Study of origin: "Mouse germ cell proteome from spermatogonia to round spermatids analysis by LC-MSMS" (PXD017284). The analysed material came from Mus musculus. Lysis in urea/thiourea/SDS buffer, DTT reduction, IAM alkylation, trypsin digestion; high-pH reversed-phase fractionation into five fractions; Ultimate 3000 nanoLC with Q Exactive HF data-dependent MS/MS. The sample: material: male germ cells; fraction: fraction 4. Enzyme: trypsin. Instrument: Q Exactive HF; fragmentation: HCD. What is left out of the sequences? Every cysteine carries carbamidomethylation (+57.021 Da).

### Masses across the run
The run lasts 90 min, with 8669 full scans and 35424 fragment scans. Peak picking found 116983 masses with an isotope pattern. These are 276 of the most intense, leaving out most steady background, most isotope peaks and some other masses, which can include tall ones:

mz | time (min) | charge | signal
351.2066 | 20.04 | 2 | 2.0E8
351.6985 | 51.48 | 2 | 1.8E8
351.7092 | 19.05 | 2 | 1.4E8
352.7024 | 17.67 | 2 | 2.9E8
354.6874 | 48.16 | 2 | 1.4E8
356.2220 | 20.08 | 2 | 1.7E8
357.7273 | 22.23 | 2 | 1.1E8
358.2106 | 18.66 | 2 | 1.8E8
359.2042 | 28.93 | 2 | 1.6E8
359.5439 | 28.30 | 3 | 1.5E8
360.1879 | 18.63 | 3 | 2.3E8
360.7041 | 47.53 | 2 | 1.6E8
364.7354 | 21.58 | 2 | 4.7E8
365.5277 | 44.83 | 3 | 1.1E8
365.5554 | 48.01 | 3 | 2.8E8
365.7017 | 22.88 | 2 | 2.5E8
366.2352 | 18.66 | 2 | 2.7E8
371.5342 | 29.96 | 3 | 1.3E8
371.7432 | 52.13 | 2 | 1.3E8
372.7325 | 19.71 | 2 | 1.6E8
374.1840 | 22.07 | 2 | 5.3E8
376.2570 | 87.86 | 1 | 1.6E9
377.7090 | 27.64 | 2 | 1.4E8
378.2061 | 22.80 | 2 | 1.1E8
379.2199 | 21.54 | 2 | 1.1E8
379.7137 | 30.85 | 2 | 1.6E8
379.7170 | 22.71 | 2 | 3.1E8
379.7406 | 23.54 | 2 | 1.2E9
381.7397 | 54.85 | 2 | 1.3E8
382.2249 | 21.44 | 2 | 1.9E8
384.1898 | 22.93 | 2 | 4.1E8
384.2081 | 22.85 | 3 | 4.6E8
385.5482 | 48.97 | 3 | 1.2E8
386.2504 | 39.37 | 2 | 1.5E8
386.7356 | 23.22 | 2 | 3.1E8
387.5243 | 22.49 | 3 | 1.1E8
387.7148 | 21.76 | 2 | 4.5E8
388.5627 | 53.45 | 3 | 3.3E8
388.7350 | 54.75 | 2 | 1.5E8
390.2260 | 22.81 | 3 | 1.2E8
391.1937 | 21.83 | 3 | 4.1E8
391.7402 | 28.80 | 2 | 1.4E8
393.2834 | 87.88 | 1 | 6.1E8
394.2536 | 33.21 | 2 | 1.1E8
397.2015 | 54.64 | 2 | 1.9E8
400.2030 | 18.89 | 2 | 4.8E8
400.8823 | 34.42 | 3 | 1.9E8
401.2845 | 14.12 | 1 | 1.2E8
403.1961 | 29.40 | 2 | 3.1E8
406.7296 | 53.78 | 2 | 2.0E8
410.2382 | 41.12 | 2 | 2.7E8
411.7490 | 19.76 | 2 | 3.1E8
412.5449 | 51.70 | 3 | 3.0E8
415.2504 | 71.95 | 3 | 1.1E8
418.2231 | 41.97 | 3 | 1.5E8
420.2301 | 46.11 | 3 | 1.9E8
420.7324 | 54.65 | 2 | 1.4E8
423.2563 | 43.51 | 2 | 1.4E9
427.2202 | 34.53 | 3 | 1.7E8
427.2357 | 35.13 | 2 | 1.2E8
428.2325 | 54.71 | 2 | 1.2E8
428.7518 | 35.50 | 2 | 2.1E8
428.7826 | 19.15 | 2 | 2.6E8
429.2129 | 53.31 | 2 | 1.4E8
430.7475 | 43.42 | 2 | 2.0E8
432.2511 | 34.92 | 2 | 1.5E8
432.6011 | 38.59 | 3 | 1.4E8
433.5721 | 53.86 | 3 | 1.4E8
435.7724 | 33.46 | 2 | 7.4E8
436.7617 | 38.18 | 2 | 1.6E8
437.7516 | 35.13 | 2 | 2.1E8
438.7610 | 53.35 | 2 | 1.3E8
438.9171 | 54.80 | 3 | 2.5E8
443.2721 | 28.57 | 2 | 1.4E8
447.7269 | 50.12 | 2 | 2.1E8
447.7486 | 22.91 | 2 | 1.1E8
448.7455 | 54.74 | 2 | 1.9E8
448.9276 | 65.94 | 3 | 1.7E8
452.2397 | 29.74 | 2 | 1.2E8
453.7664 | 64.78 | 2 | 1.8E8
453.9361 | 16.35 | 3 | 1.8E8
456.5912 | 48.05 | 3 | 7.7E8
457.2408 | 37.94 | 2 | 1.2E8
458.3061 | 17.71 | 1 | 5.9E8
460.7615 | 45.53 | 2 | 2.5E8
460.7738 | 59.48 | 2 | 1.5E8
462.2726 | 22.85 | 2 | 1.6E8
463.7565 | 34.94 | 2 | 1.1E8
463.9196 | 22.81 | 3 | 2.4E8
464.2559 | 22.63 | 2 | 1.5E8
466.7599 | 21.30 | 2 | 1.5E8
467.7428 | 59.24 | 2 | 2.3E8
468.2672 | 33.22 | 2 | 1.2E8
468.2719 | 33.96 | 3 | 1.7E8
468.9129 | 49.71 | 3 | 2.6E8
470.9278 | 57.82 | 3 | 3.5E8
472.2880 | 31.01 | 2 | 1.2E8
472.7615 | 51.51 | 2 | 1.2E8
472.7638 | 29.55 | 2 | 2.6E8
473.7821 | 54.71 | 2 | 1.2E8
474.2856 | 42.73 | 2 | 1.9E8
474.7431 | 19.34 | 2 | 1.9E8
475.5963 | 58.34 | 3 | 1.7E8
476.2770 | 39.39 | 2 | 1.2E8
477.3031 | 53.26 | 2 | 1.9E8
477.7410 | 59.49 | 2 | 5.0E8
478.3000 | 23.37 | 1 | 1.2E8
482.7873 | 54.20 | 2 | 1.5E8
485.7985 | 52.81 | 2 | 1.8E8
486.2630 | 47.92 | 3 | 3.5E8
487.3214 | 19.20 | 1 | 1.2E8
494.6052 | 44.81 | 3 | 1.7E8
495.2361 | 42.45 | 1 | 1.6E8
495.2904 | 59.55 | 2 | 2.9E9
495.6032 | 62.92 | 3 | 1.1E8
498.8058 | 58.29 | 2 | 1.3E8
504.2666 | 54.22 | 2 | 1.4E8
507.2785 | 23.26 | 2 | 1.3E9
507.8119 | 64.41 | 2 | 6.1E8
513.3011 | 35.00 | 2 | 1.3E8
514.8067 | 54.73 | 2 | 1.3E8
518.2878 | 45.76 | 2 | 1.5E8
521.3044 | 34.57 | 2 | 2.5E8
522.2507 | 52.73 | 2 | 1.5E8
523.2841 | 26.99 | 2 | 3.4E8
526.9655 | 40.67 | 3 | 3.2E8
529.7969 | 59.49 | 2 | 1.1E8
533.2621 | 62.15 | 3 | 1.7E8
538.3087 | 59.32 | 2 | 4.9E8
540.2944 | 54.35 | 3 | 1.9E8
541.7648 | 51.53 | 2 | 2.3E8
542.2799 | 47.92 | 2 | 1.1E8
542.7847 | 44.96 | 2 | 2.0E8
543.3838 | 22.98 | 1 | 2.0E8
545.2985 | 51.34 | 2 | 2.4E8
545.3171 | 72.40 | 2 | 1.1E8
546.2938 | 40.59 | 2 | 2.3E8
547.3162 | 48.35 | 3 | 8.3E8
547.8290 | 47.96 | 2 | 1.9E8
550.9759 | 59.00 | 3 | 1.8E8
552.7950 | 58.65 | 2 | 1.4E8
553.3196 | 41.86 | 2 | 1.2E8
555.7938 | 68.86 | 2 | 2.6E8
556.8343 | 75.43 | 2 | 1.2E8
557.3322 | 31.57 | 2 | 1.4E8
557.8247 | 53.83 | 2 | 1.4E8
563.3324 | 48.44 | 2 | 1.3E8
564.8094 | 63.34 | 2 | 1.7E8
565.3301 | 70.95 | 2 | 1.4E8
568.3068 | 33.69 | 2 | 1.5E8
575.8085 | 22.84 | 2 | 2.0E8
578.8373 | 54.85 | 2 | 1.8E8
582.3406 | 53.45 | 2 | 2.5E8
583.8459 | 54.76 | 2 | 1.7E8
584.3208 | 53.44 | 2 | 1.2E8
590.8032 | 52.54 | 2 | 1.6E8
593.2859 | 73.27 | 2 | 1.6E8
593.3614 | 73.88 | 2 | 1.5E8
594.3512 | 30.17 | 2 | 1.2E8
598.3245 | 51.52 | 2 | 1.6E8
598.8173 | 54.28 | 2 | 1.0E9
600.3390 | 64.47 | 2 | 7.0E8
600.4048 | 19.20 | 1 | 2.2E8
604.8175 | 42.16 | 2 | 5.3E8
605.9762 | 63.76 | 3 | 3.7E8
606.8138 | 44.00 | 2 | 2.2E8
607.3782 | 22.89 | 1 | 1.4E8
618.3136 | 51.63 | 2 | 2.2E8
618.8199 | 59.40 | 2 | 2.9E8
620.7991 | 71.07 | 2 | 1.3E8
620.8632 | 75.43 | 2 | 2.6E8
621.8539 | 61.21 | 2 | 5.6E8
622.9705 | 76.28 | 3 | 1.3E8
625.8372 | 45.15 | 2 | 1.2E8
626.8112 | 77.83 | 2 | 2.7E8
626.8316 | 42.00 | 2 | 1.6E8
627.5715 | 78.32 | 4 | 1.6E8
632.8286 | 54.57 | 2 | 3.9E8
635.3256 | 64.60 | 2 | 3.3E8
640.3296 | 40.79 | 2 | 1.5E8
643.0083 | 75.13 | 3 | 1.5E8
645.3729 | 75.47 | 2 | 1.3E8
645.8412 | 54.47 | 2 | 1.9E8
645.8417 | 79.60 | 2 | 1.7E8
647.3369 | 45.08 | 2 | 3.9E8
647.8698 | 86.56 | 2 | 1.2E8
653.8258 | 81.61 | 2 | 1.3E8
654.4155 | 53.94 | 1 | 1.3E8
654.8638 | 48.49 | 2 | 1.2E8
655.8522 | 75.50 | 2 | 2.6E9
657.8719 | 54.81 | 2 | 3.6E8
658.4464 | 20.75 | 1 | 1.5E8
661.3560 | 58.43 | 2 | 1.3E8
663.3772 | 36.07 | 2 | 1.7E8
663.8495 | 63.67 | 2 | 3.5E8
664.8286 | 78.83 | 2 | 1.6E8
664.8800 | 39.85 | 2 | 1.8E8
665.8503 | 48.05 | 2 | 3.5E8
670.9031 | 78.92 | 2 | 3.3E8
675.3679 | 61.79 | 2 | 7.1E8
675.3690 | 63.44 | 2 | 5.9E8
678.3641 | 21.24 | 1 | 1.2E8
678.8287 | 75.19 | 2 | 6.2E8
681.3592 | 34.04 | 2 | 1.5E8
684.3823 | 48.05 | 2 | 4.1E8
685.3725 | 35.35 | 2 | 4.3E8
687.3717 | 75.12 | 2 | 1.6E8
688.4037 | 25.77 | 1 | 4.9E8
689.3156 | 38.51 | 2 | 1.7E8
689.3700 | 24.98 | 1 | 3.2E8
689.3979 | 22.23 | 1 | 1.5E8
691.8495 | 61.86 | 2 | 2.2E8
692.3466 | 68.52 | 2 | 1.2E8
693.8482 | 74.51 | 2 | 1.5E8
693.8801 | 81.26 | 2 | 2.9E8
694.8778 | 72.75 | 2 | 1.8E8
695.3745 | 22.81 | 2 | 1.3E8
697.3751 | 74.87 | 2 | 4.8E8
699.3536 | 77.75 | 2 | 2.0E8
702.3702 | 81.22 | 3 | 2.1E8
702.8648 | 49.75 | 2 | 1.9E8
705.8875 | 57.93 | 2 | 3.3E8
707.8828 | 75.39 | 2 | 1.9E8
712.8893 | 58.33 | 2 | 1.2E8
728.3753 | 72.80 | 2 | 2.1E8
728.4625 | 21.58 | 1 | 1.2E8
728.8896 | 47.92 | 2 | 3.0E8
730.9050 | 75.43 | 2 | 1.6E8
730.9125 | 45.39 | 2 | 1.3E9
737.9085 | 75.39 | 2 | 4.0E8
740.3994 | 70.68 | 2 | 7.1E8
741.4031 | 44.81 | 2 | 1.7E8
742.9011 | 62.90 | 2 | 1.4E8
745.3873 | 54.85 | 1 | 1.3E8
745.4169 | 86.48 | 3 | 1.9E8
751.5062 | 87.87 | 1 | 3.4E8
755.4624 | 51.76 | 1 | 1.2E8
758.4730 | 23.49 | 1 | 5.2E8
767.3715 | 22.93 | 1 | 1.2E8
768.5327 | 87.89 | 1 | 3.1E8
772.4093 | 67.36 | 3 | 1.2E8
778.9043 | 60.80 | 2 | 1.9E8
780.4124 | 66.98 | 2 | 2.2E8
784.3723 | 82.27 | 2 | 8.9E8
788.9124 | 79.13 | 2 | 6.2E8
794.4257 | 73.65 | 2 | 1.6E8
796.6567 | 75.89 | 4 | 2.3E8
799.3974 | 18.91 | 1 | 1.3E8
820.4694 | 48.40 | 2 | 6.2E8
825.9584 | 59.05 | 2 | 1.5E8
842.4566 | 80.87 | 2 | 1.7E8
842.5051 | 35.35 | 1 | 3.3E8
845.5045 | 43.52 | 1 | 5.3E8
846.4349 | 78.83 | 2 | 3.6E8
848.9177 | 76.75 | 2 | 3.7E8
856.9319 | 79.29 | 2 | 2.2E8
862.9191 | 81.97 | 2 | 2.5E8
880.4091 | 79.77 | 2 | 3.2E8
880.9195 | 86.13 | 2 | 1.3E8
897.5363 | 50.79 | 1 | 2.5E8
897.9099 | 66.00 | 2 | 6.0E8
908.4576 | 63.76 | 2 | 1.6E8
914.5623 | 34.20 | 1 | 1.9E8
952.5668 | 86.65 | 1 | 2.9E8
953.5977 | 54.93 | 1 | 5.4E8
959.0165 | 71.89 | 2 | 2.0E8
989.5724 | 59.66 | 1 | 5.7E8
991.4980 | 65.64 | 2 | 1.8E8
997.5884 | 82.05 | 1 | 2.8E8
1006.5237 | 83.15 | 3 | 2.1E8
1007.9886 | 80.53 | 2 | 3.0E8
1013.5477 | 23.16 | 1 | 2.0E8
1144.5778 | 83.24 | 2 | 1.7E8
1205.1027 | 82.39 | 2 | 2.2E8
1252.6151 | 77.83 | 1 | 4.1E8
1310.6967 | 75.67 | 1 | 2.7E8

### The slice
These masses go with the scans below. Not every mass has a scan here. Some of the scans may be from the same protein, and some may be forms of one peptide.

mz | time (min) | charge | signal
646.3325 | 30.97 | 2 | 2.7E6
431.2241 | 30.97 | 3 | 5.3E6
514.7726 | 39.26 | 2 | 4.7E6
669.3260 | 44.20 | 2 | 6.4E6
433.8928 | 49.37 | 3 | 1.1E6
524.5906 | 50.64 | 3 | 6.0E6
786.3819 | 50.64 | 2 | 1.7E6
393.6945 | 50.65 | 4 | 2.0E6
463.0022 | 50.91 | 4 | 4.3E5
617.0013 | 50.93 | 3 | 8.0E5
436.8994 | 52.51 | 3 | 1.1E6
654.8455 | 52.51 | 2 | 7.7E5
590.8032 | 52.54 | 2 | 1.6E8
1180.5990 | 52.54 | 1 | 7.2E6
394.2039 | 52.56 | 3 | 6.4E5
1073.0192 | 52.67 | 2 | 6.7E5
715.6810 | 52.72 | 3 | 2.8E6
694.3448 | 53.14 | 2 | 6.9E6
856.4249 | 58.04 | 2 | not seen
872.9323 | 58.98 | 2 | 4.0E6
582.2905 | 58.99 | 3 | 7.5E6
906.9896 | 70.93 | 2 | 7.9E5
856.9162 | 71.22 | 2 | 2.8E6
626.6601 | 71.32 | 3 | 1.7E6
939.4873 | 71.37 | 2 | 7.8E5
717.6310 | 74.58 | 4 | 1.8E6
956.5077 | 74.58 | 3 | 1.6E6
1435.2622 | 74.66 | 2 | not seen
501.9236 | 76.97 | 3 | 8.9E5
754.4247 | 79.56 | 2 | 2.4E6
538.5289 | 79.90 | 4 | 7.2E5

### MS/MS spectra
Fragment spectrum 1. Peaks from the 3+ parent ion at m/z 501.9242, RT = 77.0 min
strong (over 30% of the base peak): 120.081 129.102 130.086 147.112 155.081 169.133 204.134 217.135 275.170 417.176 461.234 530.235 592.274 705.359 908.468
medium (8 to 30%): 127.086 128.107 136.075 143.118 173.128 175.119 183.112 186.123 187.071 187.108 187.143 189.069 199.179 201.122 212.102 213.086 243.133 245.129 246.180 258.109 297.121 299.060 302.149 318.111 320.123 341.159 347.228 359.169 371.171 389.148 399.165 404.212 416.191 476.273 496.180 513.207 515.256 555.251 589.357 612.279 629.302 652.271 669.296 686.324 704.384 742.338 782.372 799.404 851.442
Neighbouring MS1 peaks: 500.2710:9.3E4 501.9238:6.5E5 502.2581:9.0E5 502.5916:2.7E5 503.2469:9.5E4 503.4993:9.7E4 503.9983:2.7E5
Ranked matches:
#1 NPFGNVGLLMGEAGK, 99%
Marked peaks:
ion	m/z
imm(F)	120.081
y1-H2O+	129.102
y1-NH3+	130.086
y1+	147.112
y2-H2O+	186.123
internal GE	187.071
y2-NH3+	187.108
internal MG	189.069
y2+	204.134
b2+	212.102
internal PF-CO	217.135
internal PF	245.129
internal GEA	258.109
y3+	275.170
internal PFG	302.149
internal MGE	318.111
b3-H2O+	341.159
b3+	359.169
internal MGEA	389.148
b4-NH3+	399.165
y4+	404.212
b4+	416.191
y5+	461.234
b5-NH3+	513.207
internal PFGNV	515.256
b5+	530.235
y6+	592.274
b6-NH3+	612.279
b6+	629.302
b7-NH3+	669.296
b7+	686.324
y7+	705.359
b8+	799.404

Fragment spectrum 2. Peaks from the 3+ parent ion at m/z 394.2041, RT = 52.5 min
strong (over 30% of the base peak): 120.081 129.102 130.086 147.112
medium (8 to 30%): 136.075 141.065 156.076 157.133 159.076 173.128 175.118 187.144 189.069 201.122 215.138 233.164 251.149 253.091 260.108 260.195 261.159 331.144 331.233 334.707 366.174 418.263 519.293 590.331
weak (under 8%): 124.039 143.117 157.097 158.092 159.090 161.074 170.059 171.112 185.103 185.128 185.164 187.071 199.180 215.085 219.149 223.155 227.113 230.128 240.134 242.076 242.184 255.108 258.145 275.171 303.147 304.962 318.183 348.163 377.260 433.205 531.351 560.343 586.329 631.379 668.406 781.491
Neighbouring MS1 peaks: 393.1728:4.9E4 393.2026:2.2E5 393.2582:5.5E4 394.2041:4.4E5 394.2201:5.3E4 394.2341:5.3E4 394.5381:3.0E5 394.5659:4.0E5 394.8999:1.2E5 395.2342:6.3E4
Ranked matches:
#1 FLGDSAAGMAIK, 99%
Marked peaks:
ion	m/z
imm(F)	120.081
y1-H2O+	129.102
y1-NH3+	130.086
y1+	147.112
a2+	233.164
y2-H2O+	242.184
y2+	260.195
b2+	261.159
b3+	318.183
internal AAGM	331.144
y3+	331.233
b4+	433.205
y5+	519.293
y6+	590.331

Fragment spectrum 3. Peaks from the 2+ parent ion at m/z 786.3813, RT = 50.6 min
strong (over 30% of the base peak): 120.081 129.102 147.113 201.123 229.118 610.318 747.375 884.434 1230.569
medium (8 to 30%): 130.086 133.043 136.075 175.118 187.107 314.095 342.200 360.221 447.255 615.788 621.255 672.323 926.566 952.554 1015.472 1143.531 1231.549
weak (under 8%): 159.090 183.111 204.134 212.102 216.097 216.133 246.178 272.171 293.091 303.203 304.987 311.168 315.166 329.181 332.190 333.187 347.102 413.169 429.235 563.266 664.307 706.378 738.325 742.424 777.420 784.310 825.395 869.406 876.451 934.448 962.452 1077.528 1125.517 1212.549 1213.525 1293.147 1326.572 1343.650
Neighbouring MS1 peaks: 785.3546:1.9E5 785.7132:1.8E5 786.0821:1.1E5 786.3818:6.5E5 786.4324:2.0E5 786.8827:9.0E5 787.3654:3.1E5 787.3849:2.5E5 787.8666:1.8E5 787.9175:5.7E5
Ranked matches:
#1 DLLSQMHHYSGGVK, 99%
Marked peaks:
ion	m/z
y1-H2O+	129.102
y1-NH3+	130.086
imm(Y)	136.075
y1+	147.113
a2+	201.123
internal SQ	216.097
b2+	229.118
y2+	246.178
y3+	303.203
internal LSQ-H2O	311.168
internal LSQ	329.181
b3+	342.200
y4+	360.221
b4+	429.235
y5+	447.255
b9++	563.266
y6+	610.318
y11++	615.788
y12++	672.323
y7+	747.375
b7+	825.395
y8+	884.434
b8+	962.452
y9+	1015.472
b9+	1125.517
y10+	1143.531
b10+	1212.549
y11-NH3+	1213.525
y11+	1230.569
b12+	1326.572
y12+	1343.650

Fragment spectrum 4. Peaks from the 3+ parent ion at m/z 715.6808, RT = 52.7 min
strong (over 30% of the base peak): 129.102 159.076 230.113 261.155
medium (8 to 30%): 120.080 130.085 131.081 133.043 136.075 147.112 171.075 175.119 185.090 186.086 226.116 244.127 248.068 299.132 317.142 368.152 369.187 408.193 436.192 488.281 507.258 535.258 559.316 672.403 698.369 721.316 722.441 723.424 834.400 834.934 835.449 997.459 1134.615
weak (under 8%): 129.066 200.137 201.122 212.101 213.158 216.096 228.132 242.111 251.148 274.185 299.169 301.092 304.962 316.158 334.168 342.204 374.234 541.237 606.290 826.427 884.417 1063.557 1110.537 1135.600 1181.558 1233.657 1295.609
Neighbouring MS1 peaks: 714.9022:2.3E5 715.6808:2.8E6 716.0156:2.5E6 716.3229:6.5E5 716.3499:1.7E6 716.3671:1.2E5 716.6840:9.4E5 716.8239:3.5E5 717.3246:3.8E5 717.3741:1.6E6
Ranked matches:
#1 TGASCPSGGHVADIYLANINK, 99%
Marked peaks:
ion	m/z
internal GA	129.066
y1-H2O+	129.102
y1-NH3+	130.085
y2++	131.081
imm(C(cam))	133.043
imm(Y)	136.075
y1+	147.112
b2+	159.076
internal PS	185.090
internal AN	186.086
internal NI-CO	200.137
b3-H2O+	212.101
internal GAS	216.096
internal NI	228.132
b3+	230.113
internal PSG	242.111
y2-NH3+	244.127
internal SC	248.068
y2+	261.155
b4-H2O+	299.132
internal LAN	299.169
b4+	317.142
y3+	374.234
internal PSGGH	436.192
y4+	488.281
internal PSGGHV	535.258
y5+	559.316
y6+	672.403
y16-NH3++	826.427
y16++	834.934
y10+	1134.615

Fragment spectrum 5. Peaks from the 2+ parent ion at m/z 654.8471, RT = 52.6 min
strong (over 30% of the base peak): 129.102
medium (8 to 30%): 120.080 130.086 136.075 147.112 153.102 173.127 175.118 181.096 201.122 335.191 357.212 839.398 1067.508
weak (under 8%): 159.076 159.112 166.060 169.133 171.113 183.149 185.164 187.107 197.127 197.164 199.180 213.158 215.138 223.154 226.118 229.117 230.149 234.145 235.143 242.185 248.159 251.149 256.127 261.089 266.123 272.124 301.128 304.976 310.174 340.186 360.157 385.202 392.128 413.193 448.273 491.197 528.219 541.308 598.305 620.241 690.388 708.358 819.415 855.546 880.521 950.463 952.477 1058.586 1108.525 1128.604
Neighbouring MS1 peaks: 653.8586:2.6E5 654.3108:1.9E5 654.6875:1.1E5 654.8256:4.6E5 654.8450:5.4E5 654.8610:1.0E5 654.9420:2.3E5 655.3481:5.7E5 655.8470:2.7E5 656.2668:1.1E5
Ranked matches:
#1 LKDIMMEISTK, 99%
Marked peaks:
ion	m/z
y1-H2O+	129.102
y1-NH3+	130.086
y1+	147.112
y2-H2O+	230.149
b2+	242.185
y2+	248.159
y3+	335.191
b3-NH3+	340.186
b3+	357.212
internal DIM	360.157
internal MME	392.128
y4+	448.273
internal DIMM	491.197
y10++	598.305
y6+	708.358
y7+	839.398
y8+	952.477
y9+	1067.508

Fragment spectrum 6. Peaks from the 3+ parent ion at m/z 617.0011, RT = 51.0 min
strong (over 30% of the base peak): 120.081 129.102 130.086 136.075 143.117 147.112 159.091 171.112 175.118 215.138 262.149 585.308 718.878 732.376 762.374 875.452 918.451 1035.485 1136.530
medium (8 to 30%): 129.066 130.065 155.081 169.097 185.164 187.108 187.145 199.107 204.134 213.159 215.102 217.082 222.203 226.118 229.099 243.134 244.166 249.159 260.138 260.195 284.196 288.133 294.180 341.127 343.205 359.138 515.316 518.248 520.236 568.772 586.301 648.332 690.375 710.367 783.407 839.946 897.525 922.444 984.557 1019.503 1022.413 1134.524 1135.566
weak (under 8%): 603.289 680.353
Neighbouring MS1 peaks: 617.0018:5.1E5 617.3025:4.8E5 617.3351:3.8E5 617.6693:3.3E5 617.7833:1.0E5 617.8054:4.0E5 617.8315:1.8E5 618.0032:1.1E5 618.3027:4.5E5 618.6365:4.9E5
Ranked matches:
#1 GILEGPFTHRPEPGTLK, 99%
Marked peaks:
ion	m/z
imm(F)	120.081
y1-H2O+	129.102
y1-NH3+	130.086
a2+	143.117
y1+	147.112
b2+	171.112
y5-H2O++	249.159
y2+	260.195
b3+	284.196
y5+	515.316
y12++	690.375
y13-NH3++	710.367
y13++	718.878
y14++	783.407
y15++	839.946

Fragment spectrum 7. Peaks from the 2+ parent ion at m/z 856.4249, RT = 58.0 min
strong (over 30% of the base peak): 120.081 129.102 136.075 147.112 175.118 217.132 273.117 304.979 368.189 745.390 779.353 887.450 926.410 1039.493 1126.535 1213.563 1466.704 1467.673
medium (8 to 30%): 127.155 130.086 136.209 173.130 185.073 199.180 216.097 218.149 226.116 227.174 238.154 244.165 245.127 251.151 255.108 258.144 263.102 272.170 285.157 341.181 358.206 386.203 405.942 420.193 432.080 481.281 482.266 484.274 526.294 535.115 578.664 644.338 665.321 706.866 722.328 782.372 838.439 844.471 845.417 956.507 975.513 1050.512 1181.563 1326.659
Ranked matches:
#1 LGNTISSLFGGGTSSDAK, 99%
Marked peaks:
ion	m/z
imm(F)	120.081
y1-H2O+	129.102
y1-NH3+	130.086
y1+	147.112
internal NT	216.097
y2+	218.149
internal GNT-H2O	255.108
internal GNT	273.117
b3+	285.157
a4+	358.206
b4-H2O+	368.189
b4+	386.203
b5-H2O+	481.281
b5-NH3+	482.266
y7+	665.321
y8+	722.328
y9+	779.353
y10+	926.410
y11+	1039.493
y12+	1126.535
y13+	1213.563
y14+	1326.659

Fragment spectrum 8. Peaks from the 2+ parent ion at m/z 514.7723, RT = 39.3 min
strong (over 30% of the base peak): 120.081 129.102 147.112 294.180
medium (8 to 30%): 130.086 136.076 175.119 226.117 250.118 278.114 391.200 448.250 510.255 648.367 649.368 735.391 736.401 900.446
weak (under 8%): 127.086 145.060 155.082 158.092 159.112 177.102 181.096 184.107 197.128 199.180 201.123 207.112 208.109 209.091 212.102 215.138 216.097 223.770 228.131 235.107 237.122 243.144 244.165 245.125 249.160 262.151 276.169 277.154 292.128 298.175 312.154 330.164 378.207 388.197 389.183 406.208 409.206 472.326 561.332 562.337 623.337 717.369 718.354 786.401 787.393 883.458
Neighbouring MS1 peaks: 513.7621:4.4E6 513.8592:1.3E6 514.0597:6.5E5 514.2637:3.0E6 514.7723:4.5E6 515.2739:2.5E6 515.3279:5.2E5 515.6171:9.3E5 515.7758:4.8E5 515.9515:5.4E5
Ranked matches:
#1 KNYLTDFK, 99%
Marked peaks:
ion	m/z
imm(F)	120.081
y1-H2O+	129.102
y1-NH3+	130.086
imm(Y)	136.076
y1+	147.112
internal LT-H2O	197.128
internal LT	215.138
b2-NH3+	226.117
b2+	243.144
internal NY-CO	250.118
y2-H2O+	276.169
y2-NH3+	277.154
internal NY	278.114
y2+	294.180
internal LTD-H2O	312.154
internal LTD	330.164
b3-H2O+	388.197
b3-NH3+	389.183
y3-H2O+	391.200
b3+	406.208
y3+	409.206
y4+	510.255
y5+	623.337
y6+	786.401
y7+	900.446

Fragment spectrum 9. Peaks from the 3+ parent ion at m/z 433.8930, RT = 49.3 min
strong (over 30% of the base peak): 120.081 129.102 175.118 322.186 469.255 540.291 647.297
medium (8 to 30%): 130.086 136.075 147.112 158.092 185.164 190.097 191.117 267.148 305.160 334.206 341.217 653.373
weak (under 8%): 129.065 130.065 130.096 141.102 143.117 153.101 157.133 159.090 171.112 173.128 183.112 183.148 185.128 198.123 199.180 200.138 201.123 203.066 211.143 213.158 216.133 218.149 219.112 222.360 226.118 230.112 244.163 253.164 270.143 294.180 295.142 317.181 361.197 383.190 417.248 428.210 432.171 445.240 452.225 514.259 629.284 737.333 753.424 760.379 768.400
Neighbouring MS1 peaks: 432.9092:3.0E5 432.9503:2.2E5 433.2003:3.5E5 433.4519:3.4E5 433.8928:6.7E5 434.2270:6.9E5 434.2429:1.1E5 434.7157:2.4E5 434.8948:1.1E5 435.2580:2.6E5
Ranked matches:
#1 KSTQSDLAFFR, 99%
Marked peaks:
ion	m/z
imm(F)	120.081
internal LA-CO	157.133
y1-NH3+	158.092
y1+	175.118
internal LA	185.128
internal AF-CO	191.117
b2-H2O+	198.123
internal SD	203.066
b2+	216.133
internal AF	219.112
internal TQ	230.112
internal FF-CO	267.148
internal FF	295.142
y2-NH3+	305.160
b3+	317.181
y2+	322.186
b4-NH3+	428.210
internal TQSD	432.171
b4+	445.240
y3-NH3+	452.225
y3+	469.255
b5-H2O+	514.259
y4+	540.291
b6-H2O+	629.284
b6+	647.297
y5+	653.373
b7+	760.379
y6+	768.400

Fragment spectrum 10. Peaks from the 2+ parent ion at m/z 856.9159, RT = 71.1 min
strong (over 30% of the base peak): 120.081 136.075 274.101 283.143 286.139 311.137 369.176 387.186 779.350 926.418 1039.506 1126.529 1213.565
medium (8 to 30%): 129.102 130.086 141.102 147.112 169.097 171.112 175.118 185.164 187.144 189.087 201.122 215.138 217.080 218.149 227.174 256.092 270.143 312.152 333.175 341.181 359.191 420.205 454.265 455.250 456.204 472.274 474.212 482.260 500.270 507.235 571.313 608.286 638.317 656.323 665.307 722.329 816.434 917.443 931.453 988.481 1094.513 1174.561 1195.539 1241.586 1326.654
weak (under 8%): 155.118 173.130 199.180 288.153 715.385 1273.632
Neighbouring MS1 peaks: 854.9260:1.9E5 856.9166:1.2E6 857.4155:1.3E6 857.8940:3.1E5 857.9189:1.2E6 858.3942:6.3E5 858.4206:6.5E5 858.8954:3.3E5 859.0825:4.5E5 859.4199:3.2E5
Compared with scan 7, the neutral mass is about 0.98 Da heavier. Recurring here: scan 7's y7+, y8+, y9+, y10+, y11+, y12+, y13+ and y14+. Shifted by that mass: scan 7's b3+ to 286.139, b4+ to 387.186.
Ranked matches:
#1 LGN(deam)TISSLFGGGTSSDAK, 99%
Marked peaks:
ion	m/z
imm(F)	120.081
y1-H2O+	129.102
y1-NH3+	130.086
y1+	147.112
b2+	171.112
internal TI-CO	187.144
internal TS	189.087
y2-NH3+	201.122
internal TI	215.138
internal N(deam)T	217.080
y2+	218.149
internal GN(deam)T-H2O	256.092
internal ISS-H2O	270.143
internal GN(deam)T	274.101
b3+	286.139
internal ISS	288.153
y3+	333.175
a4+	359.191
b4-H2O+	369.176
b4+	387.186
y4+	420.205
a5+	472.274
b5-H2O+	482.260
b5+	500.270
y5+	507.235
y6+	608.286
b7-H2O+	656.323
y7+	665.307
y8+	722.329
y9+	779.350
y10+	926.418
y11+	1039.506
y12+	1126.529
y13+	1213.565
y14+	1326.654

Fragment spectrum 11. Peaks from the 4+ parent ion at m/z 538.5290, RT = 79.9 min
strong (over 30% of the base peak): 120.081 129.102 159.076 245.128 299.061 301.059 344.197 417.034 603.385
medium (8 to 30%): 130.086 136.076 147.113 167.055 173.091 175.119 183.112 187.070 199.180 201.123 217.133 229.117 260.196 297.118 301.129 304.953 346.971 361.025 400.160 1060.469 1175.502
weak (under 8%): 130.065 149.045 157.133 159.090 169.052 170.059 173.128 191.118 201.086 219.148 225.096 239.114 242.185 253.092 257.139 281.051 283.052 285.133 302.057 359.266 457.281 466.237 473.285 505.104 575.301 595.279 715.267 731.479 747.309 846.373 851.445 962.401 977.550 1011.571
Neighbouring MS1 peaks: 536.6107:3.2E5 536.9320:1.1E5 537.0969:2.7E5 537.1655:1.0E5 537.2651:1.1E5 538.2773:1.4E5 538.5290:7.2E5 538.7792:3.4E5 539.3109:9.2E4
Ranked matches:
#1 LDAEFDHFVVDMKPFVLK at M+1, 90%
Marked peaks:
ion	m/z
imm(F)	120.081
y1-H2O+	129.102
y1-NH3+	130.086
y1+	147.113
a2+	201.123
b2+	229.117
y2-H2O+	242.185
y2+	260.196
internal PFV	344.197
y3+	359.266
internal FDH	400.160
internal PFVL	457.281
y5+	603.385
y6+	731.479
y8+	977.550

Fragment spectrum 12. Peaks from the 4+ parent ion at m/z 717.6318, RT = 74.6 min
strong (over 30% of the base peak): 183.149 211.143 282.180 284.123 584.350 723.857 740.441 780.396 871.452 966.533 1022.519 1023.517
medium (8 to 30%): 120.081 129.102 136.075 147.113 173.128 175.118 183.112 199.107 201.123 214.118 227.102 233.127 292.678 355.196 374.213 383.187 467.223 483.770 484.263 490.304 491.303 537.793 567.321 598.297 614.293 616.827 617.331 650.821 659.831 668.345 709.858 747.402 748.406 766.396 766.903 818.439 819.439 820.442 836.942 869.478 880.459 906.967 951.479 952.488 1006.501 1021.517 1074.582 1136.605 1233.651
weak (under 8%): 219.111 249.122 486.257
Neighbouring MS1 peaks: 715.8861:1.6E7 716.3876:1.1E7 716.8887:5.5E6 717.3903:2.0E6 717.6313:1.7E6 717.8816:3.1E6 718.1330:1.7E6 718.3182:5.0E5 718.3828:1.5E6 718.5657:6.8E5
Ranked matches:
#1 DLTHFGVVHGPSAQLLSAAPEGVPLAQR, 99%
Marked peaks:
ion	m/z
imm(F)	120.081
y1+	175.118
internal PL-CO	183.149
internal PE-CO	199.107
a2+	201.123
internal PL	211.143
internal PE	227.102
internal PLA	282.180
internal PEG	284.123
y5++	292.678
y3+	374.213
b4+	467.223
y9++	483.770
y5-NH3+	567.321
y5+	584.350
b5+	614.293
b13-H2O++	650.821
b13++	659.831
b14++	723.857
y7+	740.441
b15++	780.396
b16++	836.942
y8+	869.478
b17-H2O++	871.452
b17++	880.459
b18-H2O++	906.967
y9+	966.533
b9+	1006.501

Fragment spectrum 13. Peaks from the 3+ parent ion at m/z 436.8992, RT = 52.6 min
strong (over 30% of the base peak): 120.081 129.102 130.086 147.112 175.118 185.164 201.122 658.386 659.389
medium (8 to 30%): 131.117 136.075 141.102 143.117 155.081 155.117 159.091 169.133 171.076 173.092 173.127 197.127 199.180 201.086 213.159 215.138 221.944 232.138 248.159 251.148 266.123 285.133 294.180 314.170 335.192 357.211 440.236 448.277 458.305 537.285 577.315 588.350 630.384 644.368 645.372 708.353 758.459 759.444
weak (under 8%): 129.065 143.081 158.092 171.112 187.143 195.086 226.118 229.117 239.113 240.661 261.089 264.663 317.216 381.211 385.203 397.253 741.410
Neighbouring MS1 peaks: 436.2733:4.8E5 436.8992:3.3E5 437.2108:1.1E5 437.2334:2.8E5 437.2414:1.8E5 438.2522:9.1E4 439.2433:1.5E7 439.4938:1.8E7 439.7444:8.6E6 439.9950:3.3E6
Same neutral mass as scan 5, in a different charge state and at about the same time. Shared peaks include scan 5's b3+, y1+, y2+, y3+, y4+ and y6+.
Ranked matches:
#1 LKDIMMEISTK, 90%
Marked peaks:
ion	m/z
y1-H2O+	129.102
y1-NH3+	130.086
y1+	147.112
y3-H2O++	159.091
y2+	248.159
y3+	335.192
b3+	357.211
y4+	448.277
y5+	577.315
y6+	708.353

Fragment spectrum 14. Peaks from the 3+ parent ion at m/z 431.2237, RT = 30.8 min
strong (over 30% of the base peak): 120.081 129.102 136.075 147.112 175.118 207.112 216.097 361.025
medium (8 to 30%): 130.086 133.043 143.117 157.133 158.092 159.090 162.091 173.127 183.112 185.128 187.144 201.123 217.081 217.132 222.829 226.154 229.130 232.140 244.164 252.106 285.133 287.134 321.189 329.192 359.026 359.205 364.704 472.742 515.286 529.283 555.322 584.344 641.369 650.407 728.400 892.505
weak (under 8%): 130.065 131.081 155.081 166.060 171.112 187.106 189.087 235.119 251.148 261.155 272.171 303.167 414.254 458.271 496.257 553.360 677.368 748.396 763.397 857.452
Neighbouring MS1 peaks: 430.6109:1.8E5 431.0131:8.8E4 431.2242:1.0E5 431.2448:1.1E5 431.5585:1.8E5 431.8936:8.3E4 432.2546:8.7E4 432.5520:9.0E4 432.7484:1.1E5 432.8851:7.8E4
Ranked matches:
#1 SFLSESGPKPSR, 99%
Marked peaks:
ion	m/z
imm(F)	120.081
y1-NH3+	158.092
y1+	175.118
a2+	207.112
y6++	321.189
y3+	359.205
y7++	364.704
y9++	472.742
y10++	529.283
y5+	584.344
y6+	641.369
y7+	728.400
y8+	857.452

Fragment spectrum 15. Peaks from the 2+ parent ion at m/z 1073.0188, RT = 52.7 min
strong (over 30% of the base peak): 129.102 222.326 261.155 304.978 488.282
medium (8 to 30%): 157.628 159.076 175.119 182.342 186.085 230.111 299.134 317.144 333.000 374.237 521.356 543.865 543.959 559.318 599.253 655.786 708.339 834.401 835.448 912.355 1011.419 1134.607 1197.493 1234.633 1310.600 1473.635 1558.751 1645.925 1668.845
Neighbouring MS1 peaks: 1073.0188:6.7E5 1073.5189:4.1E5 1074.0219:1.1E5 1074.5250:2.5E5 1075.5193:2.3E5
The same neutral mass as scan 4, in a different charge state and at about the same time. The peaks in common include that scan's b2+, b3+, b4+, y2+, y3+, y4+, y5+ and y10+.
Ranked matches:
#1 TGASCPSGGHVADIYLANINK, 99%
Marked peaks:
ion	m/z
y1-H2O+	129.102
b2+	159.076
internal AN	186.085
b3+	230.111
y2+	261.155
b4-H2O+	299.134
b4+	317.144
y3+	374.237
y4+	488.282
y5+	559.318
b13++	599.253
b14++	655.786
y7+	835.448
b10+	912.355
b11+	1011.419
y10+	1134.607
b13+	1197.493
b14+	1310.600
b15+	1473.635
y16+	1668.845

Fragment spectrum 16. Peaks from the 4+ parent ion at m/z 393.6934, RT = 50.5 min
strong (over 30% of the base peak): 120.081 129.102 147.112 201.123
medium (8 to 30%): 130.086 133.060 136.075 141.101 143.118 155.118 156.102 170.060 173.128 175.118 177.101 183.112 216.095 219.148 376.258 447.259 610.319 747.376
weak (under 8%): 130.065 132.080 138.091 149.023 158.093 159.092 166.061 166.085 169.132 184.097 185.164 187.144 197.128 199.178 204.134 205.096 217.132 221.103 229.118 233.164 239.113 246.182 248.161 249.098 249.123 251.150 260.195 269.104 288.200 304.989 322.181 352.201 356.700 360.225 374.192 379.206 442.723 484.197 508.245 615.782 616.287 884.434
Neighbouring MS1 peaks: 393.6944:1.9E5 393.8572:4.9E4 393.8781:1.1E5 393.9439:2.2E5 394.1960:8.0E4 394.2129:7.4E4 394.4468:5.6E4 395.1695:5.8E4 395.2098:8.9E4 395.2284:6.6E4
The same neutral mass as scan 3, in a different charge state and at about the same time. The peaks in common include that scan's y1+, y2+, y4+, y5+, y6+, y7+, y8+ and y11++.
Ranked matches:
#1 DLLSQMHHYSGGVK, 99%
Marked peaks:
ion	m/z
y1-H2O+	129.102
y1-NH3+	130.086
imm(Y)	136.075
y1+	147.112
a2+	201.123
b2+	229.118
y2+	246.182
y4+	360.225
y7++	374.192
y8++	442.723
y5+	447.259
internal SQMH	484.197
y9++	508.245
y6+	610.319
y11++	615.782
y11++ isotope	616.287
y7+	747.376
y8+	884.434

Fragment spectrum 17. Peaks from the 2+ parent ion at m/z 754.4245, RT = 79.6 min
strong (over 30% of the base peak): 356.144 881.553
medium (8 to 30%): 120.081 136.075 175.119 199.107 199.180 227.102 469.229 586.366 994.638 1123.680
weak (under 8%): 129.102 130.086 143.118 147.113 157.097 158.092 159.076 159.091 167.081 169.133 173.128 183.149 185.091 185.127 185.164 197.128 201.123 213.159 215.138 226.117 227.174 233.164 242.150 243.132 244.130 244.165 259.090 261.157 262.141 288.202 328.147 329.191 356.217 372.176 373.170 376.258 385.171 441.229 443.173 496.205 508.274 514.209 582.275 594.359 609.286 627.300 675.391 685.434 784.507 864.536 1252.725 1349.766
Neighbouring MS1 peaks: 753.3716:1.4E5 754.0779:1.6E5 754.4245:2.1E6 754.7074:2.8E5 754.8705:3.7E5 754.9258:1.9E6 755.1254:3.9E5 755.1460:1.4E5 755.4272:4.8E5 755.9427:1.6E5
Ranked matches:
#1 ASPEELPVVGQLLR, 99%
Marked peaks:
ion	m/z
internal VG-CO	129.102
internal VG	157.097
y1-NH3+	158.092
b2+	159.076
internal SP-H2O	167.081
internal PV-CO	169.133
y1+	175.119
internal SP	185.091
internal PV	197.128
internal PE-CO	199.107
internal LL-CO	199.180
internal EL-CO	215.138
internal PE	227.102
internal LL	227.174
internal QL	242.150
internal EL	243.132
internal EE	259.090
y2+	288.202
internal PEE	356.144
internal EEL	372.176
b4+	385.171
internal SPEE	443.173
internal PEEL	469.229
b5-H2O+	496.205
b5+	514.209
y5+	586.366
internal PVVGQL	594.359
b6-H2O+	609.286
b6+	627.300
y12++	675.391
y6+	685.434
y7+	784.507
y8-NH3+	864.536
y8+	881.553
y9+	994.638
y10+	1123.680
y11+	1252.725
y12+	1349.766

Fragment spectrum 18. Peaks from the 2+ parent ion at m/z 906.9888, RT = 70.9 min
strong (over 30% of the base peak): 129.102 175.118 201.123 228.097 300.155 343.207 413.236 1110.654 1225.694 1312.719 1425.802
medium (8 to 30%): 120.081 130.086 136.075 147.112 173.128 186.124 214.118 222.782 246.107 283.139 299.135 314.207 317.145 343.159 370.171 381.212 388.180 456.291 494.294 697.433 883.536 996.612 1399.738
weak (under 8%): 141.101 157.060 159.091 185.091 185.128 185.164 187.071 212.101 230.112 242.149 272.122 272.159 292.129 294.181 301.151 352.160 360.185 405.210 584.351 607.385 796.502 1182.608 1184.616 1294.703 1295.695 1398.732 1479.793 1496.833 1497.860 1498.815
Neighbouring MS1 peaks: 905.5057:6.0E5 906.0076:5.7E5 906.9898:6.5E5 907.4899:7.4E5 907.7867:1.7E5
Ranked matches:
#1 SSAAALSN(deam)NLSVLQLPAR, 95%
Marked peaks:
ion	m/z
b2-H2O+	157.060
internal LS-CO	173.128
y1+	175.118
internal AL	185.128
internal LS	201.123
internal SAA-H2O	212.101
internal AAA	214.118
b3-H2O+	228.097
internal SAA	230.112
internal LQ	242.149
b3+	246.107
internal ALS	272.159
b4-H2O+	299.135
internal SAAA	301.151
b4+	317.145
internal N(deam)NL	343.159
y3+	343.207
a5+	360.185
b5-H2O+	370.171
b5+	388.180
y4+	456.291
y5+	584.351
y6+	697.433
y7+	796.502
y8+	883.536
y9+	996.612
y10+	1110.654
y11+	1225.694
y12-H2O+	1294.703
y12-NH3+	1295.695
y12+	1312.719
y13+	1425.802
y14+	1496.833

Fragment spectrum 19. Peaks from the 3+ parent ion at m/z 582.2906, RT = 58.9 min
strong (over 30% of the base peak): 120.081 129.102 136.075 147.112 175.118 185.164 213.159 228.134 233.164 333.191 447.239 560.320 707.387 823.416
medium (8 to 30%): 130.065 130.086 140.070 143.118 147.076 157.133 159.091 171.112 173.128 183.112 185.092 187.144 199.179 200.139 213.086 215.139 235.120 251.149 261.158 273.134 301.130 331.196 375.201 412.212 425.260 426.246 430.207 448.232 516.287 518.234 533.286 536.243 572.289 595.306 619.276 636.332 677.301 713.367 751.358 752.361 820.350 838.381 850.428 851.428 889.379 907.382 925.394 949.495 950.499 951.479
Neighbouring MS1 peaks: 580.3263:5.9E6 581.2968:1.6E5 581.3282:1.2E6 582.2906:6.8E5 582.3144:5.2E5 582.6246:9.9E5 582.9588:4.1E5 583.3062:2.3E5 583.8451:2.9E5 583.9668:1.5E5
Ranked matches:
#1 ETPHATSNSIFINWK, 99%
Marked peaks:
ion	m/z
imm(F)	120.081
y1-H2O+	129.102
y1-NH3+	130.086
y1+	147.112
imm(W)	159.091
b2-H2O+	213.086
y2+	333.191
internal FIN	375.201
y3-NH3+	430.207
y3+	447.239
b5-H2O+	518.234
b5+	536.243
y4+	560.320
b6-H2O+	619.276
y5+	707.387
b8-H2O+	820.350
b8+	838.381
b9-H2O+	907.382
b9+	925.394

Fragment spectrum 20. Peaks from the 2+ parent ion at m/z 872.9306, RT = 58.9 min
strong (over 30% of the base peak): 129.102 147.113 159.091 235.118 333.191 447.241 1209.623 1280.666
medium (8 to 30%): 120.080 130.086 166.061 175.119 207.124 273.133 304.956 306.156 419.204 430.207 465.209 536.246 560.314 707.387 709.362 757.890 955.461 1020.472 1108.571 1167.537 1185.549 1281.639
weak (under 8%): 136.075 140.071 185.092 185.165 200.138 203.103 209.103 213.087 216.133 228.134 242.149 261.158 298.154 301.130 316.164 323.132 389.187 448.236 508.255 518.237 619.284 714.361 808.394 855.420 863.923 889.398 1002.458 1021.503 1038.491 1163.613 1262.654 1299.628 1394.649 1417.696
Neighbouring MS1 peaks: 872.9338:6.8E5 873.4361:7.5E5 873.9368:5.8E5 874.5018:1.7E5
The same neutral mass as scan 19, in a different charge state and at about the same time. Recurring here: scan 19's b5+, y1+, y2+, y3+, y4+ and y5+.
Ranked matches:
#1 ETPHATSNSIFINWK, 99%
Marked peaks:
ion	m/z
imm(F)	120.080
y1-H2O+	129.102
y1-NH3+	130.086
y1+	147.113
imm(W)	159.091
internal IN-CO	200.138
a2+	203.103
internal PH-CO	207.124
internal HA	209.103
b2-H2O+	213.087
internal IN	228.134
internal PH	235.118
internal IF	261.158
internal NW-CO	273.133
internal NW	301.130
internal PHA	306.156
y2-NH3+	316.164
y2+	333.191
y3-NH3+	430.207
y3+	447.241
b4+	465.209
b5-H2O+	518.237
b5+	536.246
y4+	560.314
b6-H2O+	619.284
y5+	707.387
y12++	709.362
y13++	757.890
prec-H2O++	863.923
b10-H2O+	1020.472
b10+	1038.491
y9+	1108.571
b11-H2O+	1167.537
b11+	1185.549
y10+	1209.623
y11-H2O+	1262.654
y11+	1280.666
b13-H2O+	1394.649

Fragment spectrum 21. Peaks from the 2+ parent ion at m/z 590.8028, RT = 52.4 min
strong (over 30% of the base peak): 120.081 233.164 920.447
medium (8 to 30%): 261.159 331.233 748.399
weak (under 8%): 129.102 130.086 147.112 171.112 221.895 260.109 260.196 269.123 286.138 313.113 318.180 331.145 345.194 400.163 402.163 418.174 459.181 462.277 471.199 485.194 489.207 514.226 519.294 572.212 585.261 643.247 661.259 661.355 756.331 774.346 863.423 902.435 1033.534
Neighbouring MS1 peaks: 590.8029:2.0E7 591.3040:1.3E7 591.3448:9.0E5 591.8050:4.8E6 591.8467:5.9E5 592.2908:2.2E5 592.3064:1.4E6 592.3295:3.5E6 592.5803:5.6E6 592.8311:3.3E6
The same neutral mass as scan 2, in a different charge state and at about the same time. Shared peaks include that scan's b2+, b3+, y1+, y2+, y3+ and y5+.
Ranked matches:
#1 FLGDSAAGMAIK, 99%
Marked peaks:
ion	m/z
imm(F)	120.081
y1-H2O+	129.102
y1-NH3+	130.086
y1+	147.112
internal LG	171.112
a2+	233.164
y2+	260.196
b2+	261.159
internal LGD	286.138
b3+	318.180
internal AAGM	331.145
y3+	331.233
y4+	462.277
y5+	519.294
y8+	748.399
y9+	863.423
y10-H2O+	902.435
y10+	920.447
y11+	1033.534

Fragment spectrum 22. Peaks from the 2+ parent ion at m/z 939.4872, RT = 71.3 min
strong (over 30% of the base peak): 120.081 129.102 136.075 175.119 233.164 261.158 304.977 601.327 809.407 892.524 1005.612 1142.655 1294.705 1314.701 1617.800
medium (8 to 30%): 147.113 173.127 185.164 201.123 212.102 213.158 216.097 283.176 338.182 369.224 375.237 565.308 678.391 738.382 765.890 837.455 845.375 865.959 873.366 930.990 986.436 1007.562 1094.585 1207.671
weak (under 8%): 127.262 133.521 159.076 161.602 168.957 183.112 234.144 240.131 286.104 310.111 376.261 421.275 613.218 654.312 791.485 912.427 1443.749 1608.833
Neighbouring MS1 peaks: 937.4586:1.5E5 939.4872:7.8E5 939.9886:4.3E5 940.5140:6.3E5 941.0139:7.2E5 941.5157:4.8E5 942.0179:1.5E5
Ranked matches:
#1 FISSEGDHITLLNIYR, 99%
Marked peaks:
ion	m/z
imm(F)	120.081
imm(Y)	136.075
internal IS-CO	173.127
y1+	175.119
internal IS-H2O	183.112
internal IS	201.123
a2+	233.164
b2+	261.158
internal GDH	310.111
y2+	338.182
y4+	565.308
y5+	678.391
y13++	765.890
y6+	791.485
y14++	809.407
a8+	845.375
y15++	865.959
b8+	873.366
y7+	892.524
prec-NH3++	930.990
y8+	1005.612
y9+	1142.655
y11+	1314.701
y12+	1443.749
y14+	1617.800

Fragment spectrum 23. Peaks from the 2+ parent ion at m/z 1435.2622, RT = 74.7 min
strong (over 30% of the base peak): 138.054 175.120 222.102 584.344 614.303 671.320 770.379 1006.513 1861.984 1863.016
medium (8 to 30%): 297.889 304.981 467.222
Ranked matches:
#1 DLTHFGVVHGPSAQLLSAAPEGVPLAQR at M+2, 90%
Marked peaks:
ion	m/z
y1+	175.120
b4+	467.222
y5+	584.344
b5+	614.303
b6+	671.320
b7+	770.379
b9+	1006.513
y19+	1861.984

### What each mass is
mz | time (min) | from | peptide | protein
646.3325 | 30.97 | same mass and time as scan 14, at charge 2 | SFLSESGPKPSR | Senp7
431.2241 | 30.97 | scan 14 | SFLSESGPKPSR | Senp7
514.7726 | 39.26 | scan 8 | KNYLTDFK | Tex10
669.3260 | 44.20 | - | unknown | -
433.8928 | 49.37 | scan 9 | KSTQSDLAFFR | Thap12
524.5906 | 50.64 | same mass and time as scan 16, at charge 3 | DLLSQMHHYSGGVK | Tex10
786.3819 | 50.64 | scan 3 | DLLSQMHHYSGGVK | Tex10
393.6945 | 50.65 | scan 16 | DLLSQMHHYSGGVK | Tex10
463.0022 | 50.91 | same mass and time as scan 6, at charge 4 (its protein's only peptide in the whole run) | GILEGPFTHRPEPGTLK | Cep112 (rests on one peptide)
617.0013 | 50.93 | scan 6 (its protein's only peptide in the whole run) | GILEGPFTHRPEPGTLK | Cep112 (rests on one peptide)
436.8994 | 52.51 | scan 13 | LKDIMMEISTK | Senp7
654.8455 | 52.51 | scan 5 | LKDIMMEISTK | Senp7
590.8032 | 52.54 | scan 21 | FLGDSAAGMAIK | Hyou1
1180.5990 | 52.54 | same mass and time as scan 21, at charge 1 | FLGDSAAGMAIK | Hyou1
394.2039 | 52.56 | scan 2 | FLGDSAAGMAIK | Hyou1
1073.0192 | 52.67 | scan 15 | TGASCPSGGHVADIYLANINK | Srgap2
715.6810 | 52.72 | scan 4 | TGASCPSGGHVADIYLANINK | Srgap2
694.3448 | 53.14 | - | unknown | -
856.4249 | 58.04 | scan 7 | LGNTISSLFGGGTSSDAK | Hyou1
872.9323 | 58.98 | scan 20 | ETPHATSNSIFINWK | Tex10
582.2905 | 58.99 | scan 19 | ETPHATSNSIFINWK | Tex10
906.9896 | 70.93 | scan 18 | SSAAALSN(deam)NLSVLQLPAR | Wdr54
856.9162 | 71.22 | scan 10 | LGN(deam)TISSLFGGGTSSDAK | Hyou1
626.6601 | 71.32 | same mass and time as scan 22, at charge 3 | FISSEGDHITLLNIYR | Dhx33
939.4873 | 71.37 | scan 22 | FISSEGDHITLLNIYR | Dhx33
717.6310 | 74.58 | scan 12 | DLTHFGVVHGPSAQLLSAAPEGVPLAQR | Wdr54
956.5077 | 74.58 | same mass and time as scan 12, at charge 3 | DLTHFGVVHGPSAQLLSAAPEGVPLAQR | Wdr54
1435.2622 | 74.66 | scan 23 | DLTHFGVVHGPSAQLLSAAPEGVPLAQR at M+2 | Wdr54
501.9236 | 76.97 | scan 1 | NPFGNVGLLMGEAGK | Acadvl
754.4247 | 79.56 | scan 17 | ASPEELPVVGQLLR | Tex10
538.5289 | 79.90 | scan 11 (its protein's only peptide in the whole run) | LDAEFDHFVVDMKPFVLK at M+1 | Cep112 (rests on one peptide)

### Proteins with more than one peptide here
- Scans 2, 7, 10 and 21: 2 peptides of Hypoxia up-regulated protein 1 (Hyou1, Q9JKR6). These scans cover residues 80-91 and 577-594 of its 999 residues.
- Scans 3, 8, 16, 17, 19 and 20: 4 peptides of Testis-expressed protein 10 (Tex10, Q3URQ0). These scans cover residues 61-74, 256-270, 384-391 and 851-864 of its 928 residues.
- Scans 5, 13 and 14: 2 peptides of Sentrin-specific protease 7 (Senp7, Q8BUH8). These scans cover residues 214-225 and 624-634 of its 1037 residues.
- Scans 6 and 11: 2 peptides of Centrosomal protein of 112 kDa (Cep112, Q5PR68). These scans cover residues 13-30 and 77-93 of its 954 residues.
- Scans 12, 18 and 23: 2 peptides of WD repeat-containing protein 54 (Wdr54, Q9R0D8). These scans cover residues 12-57 of its 334 residues.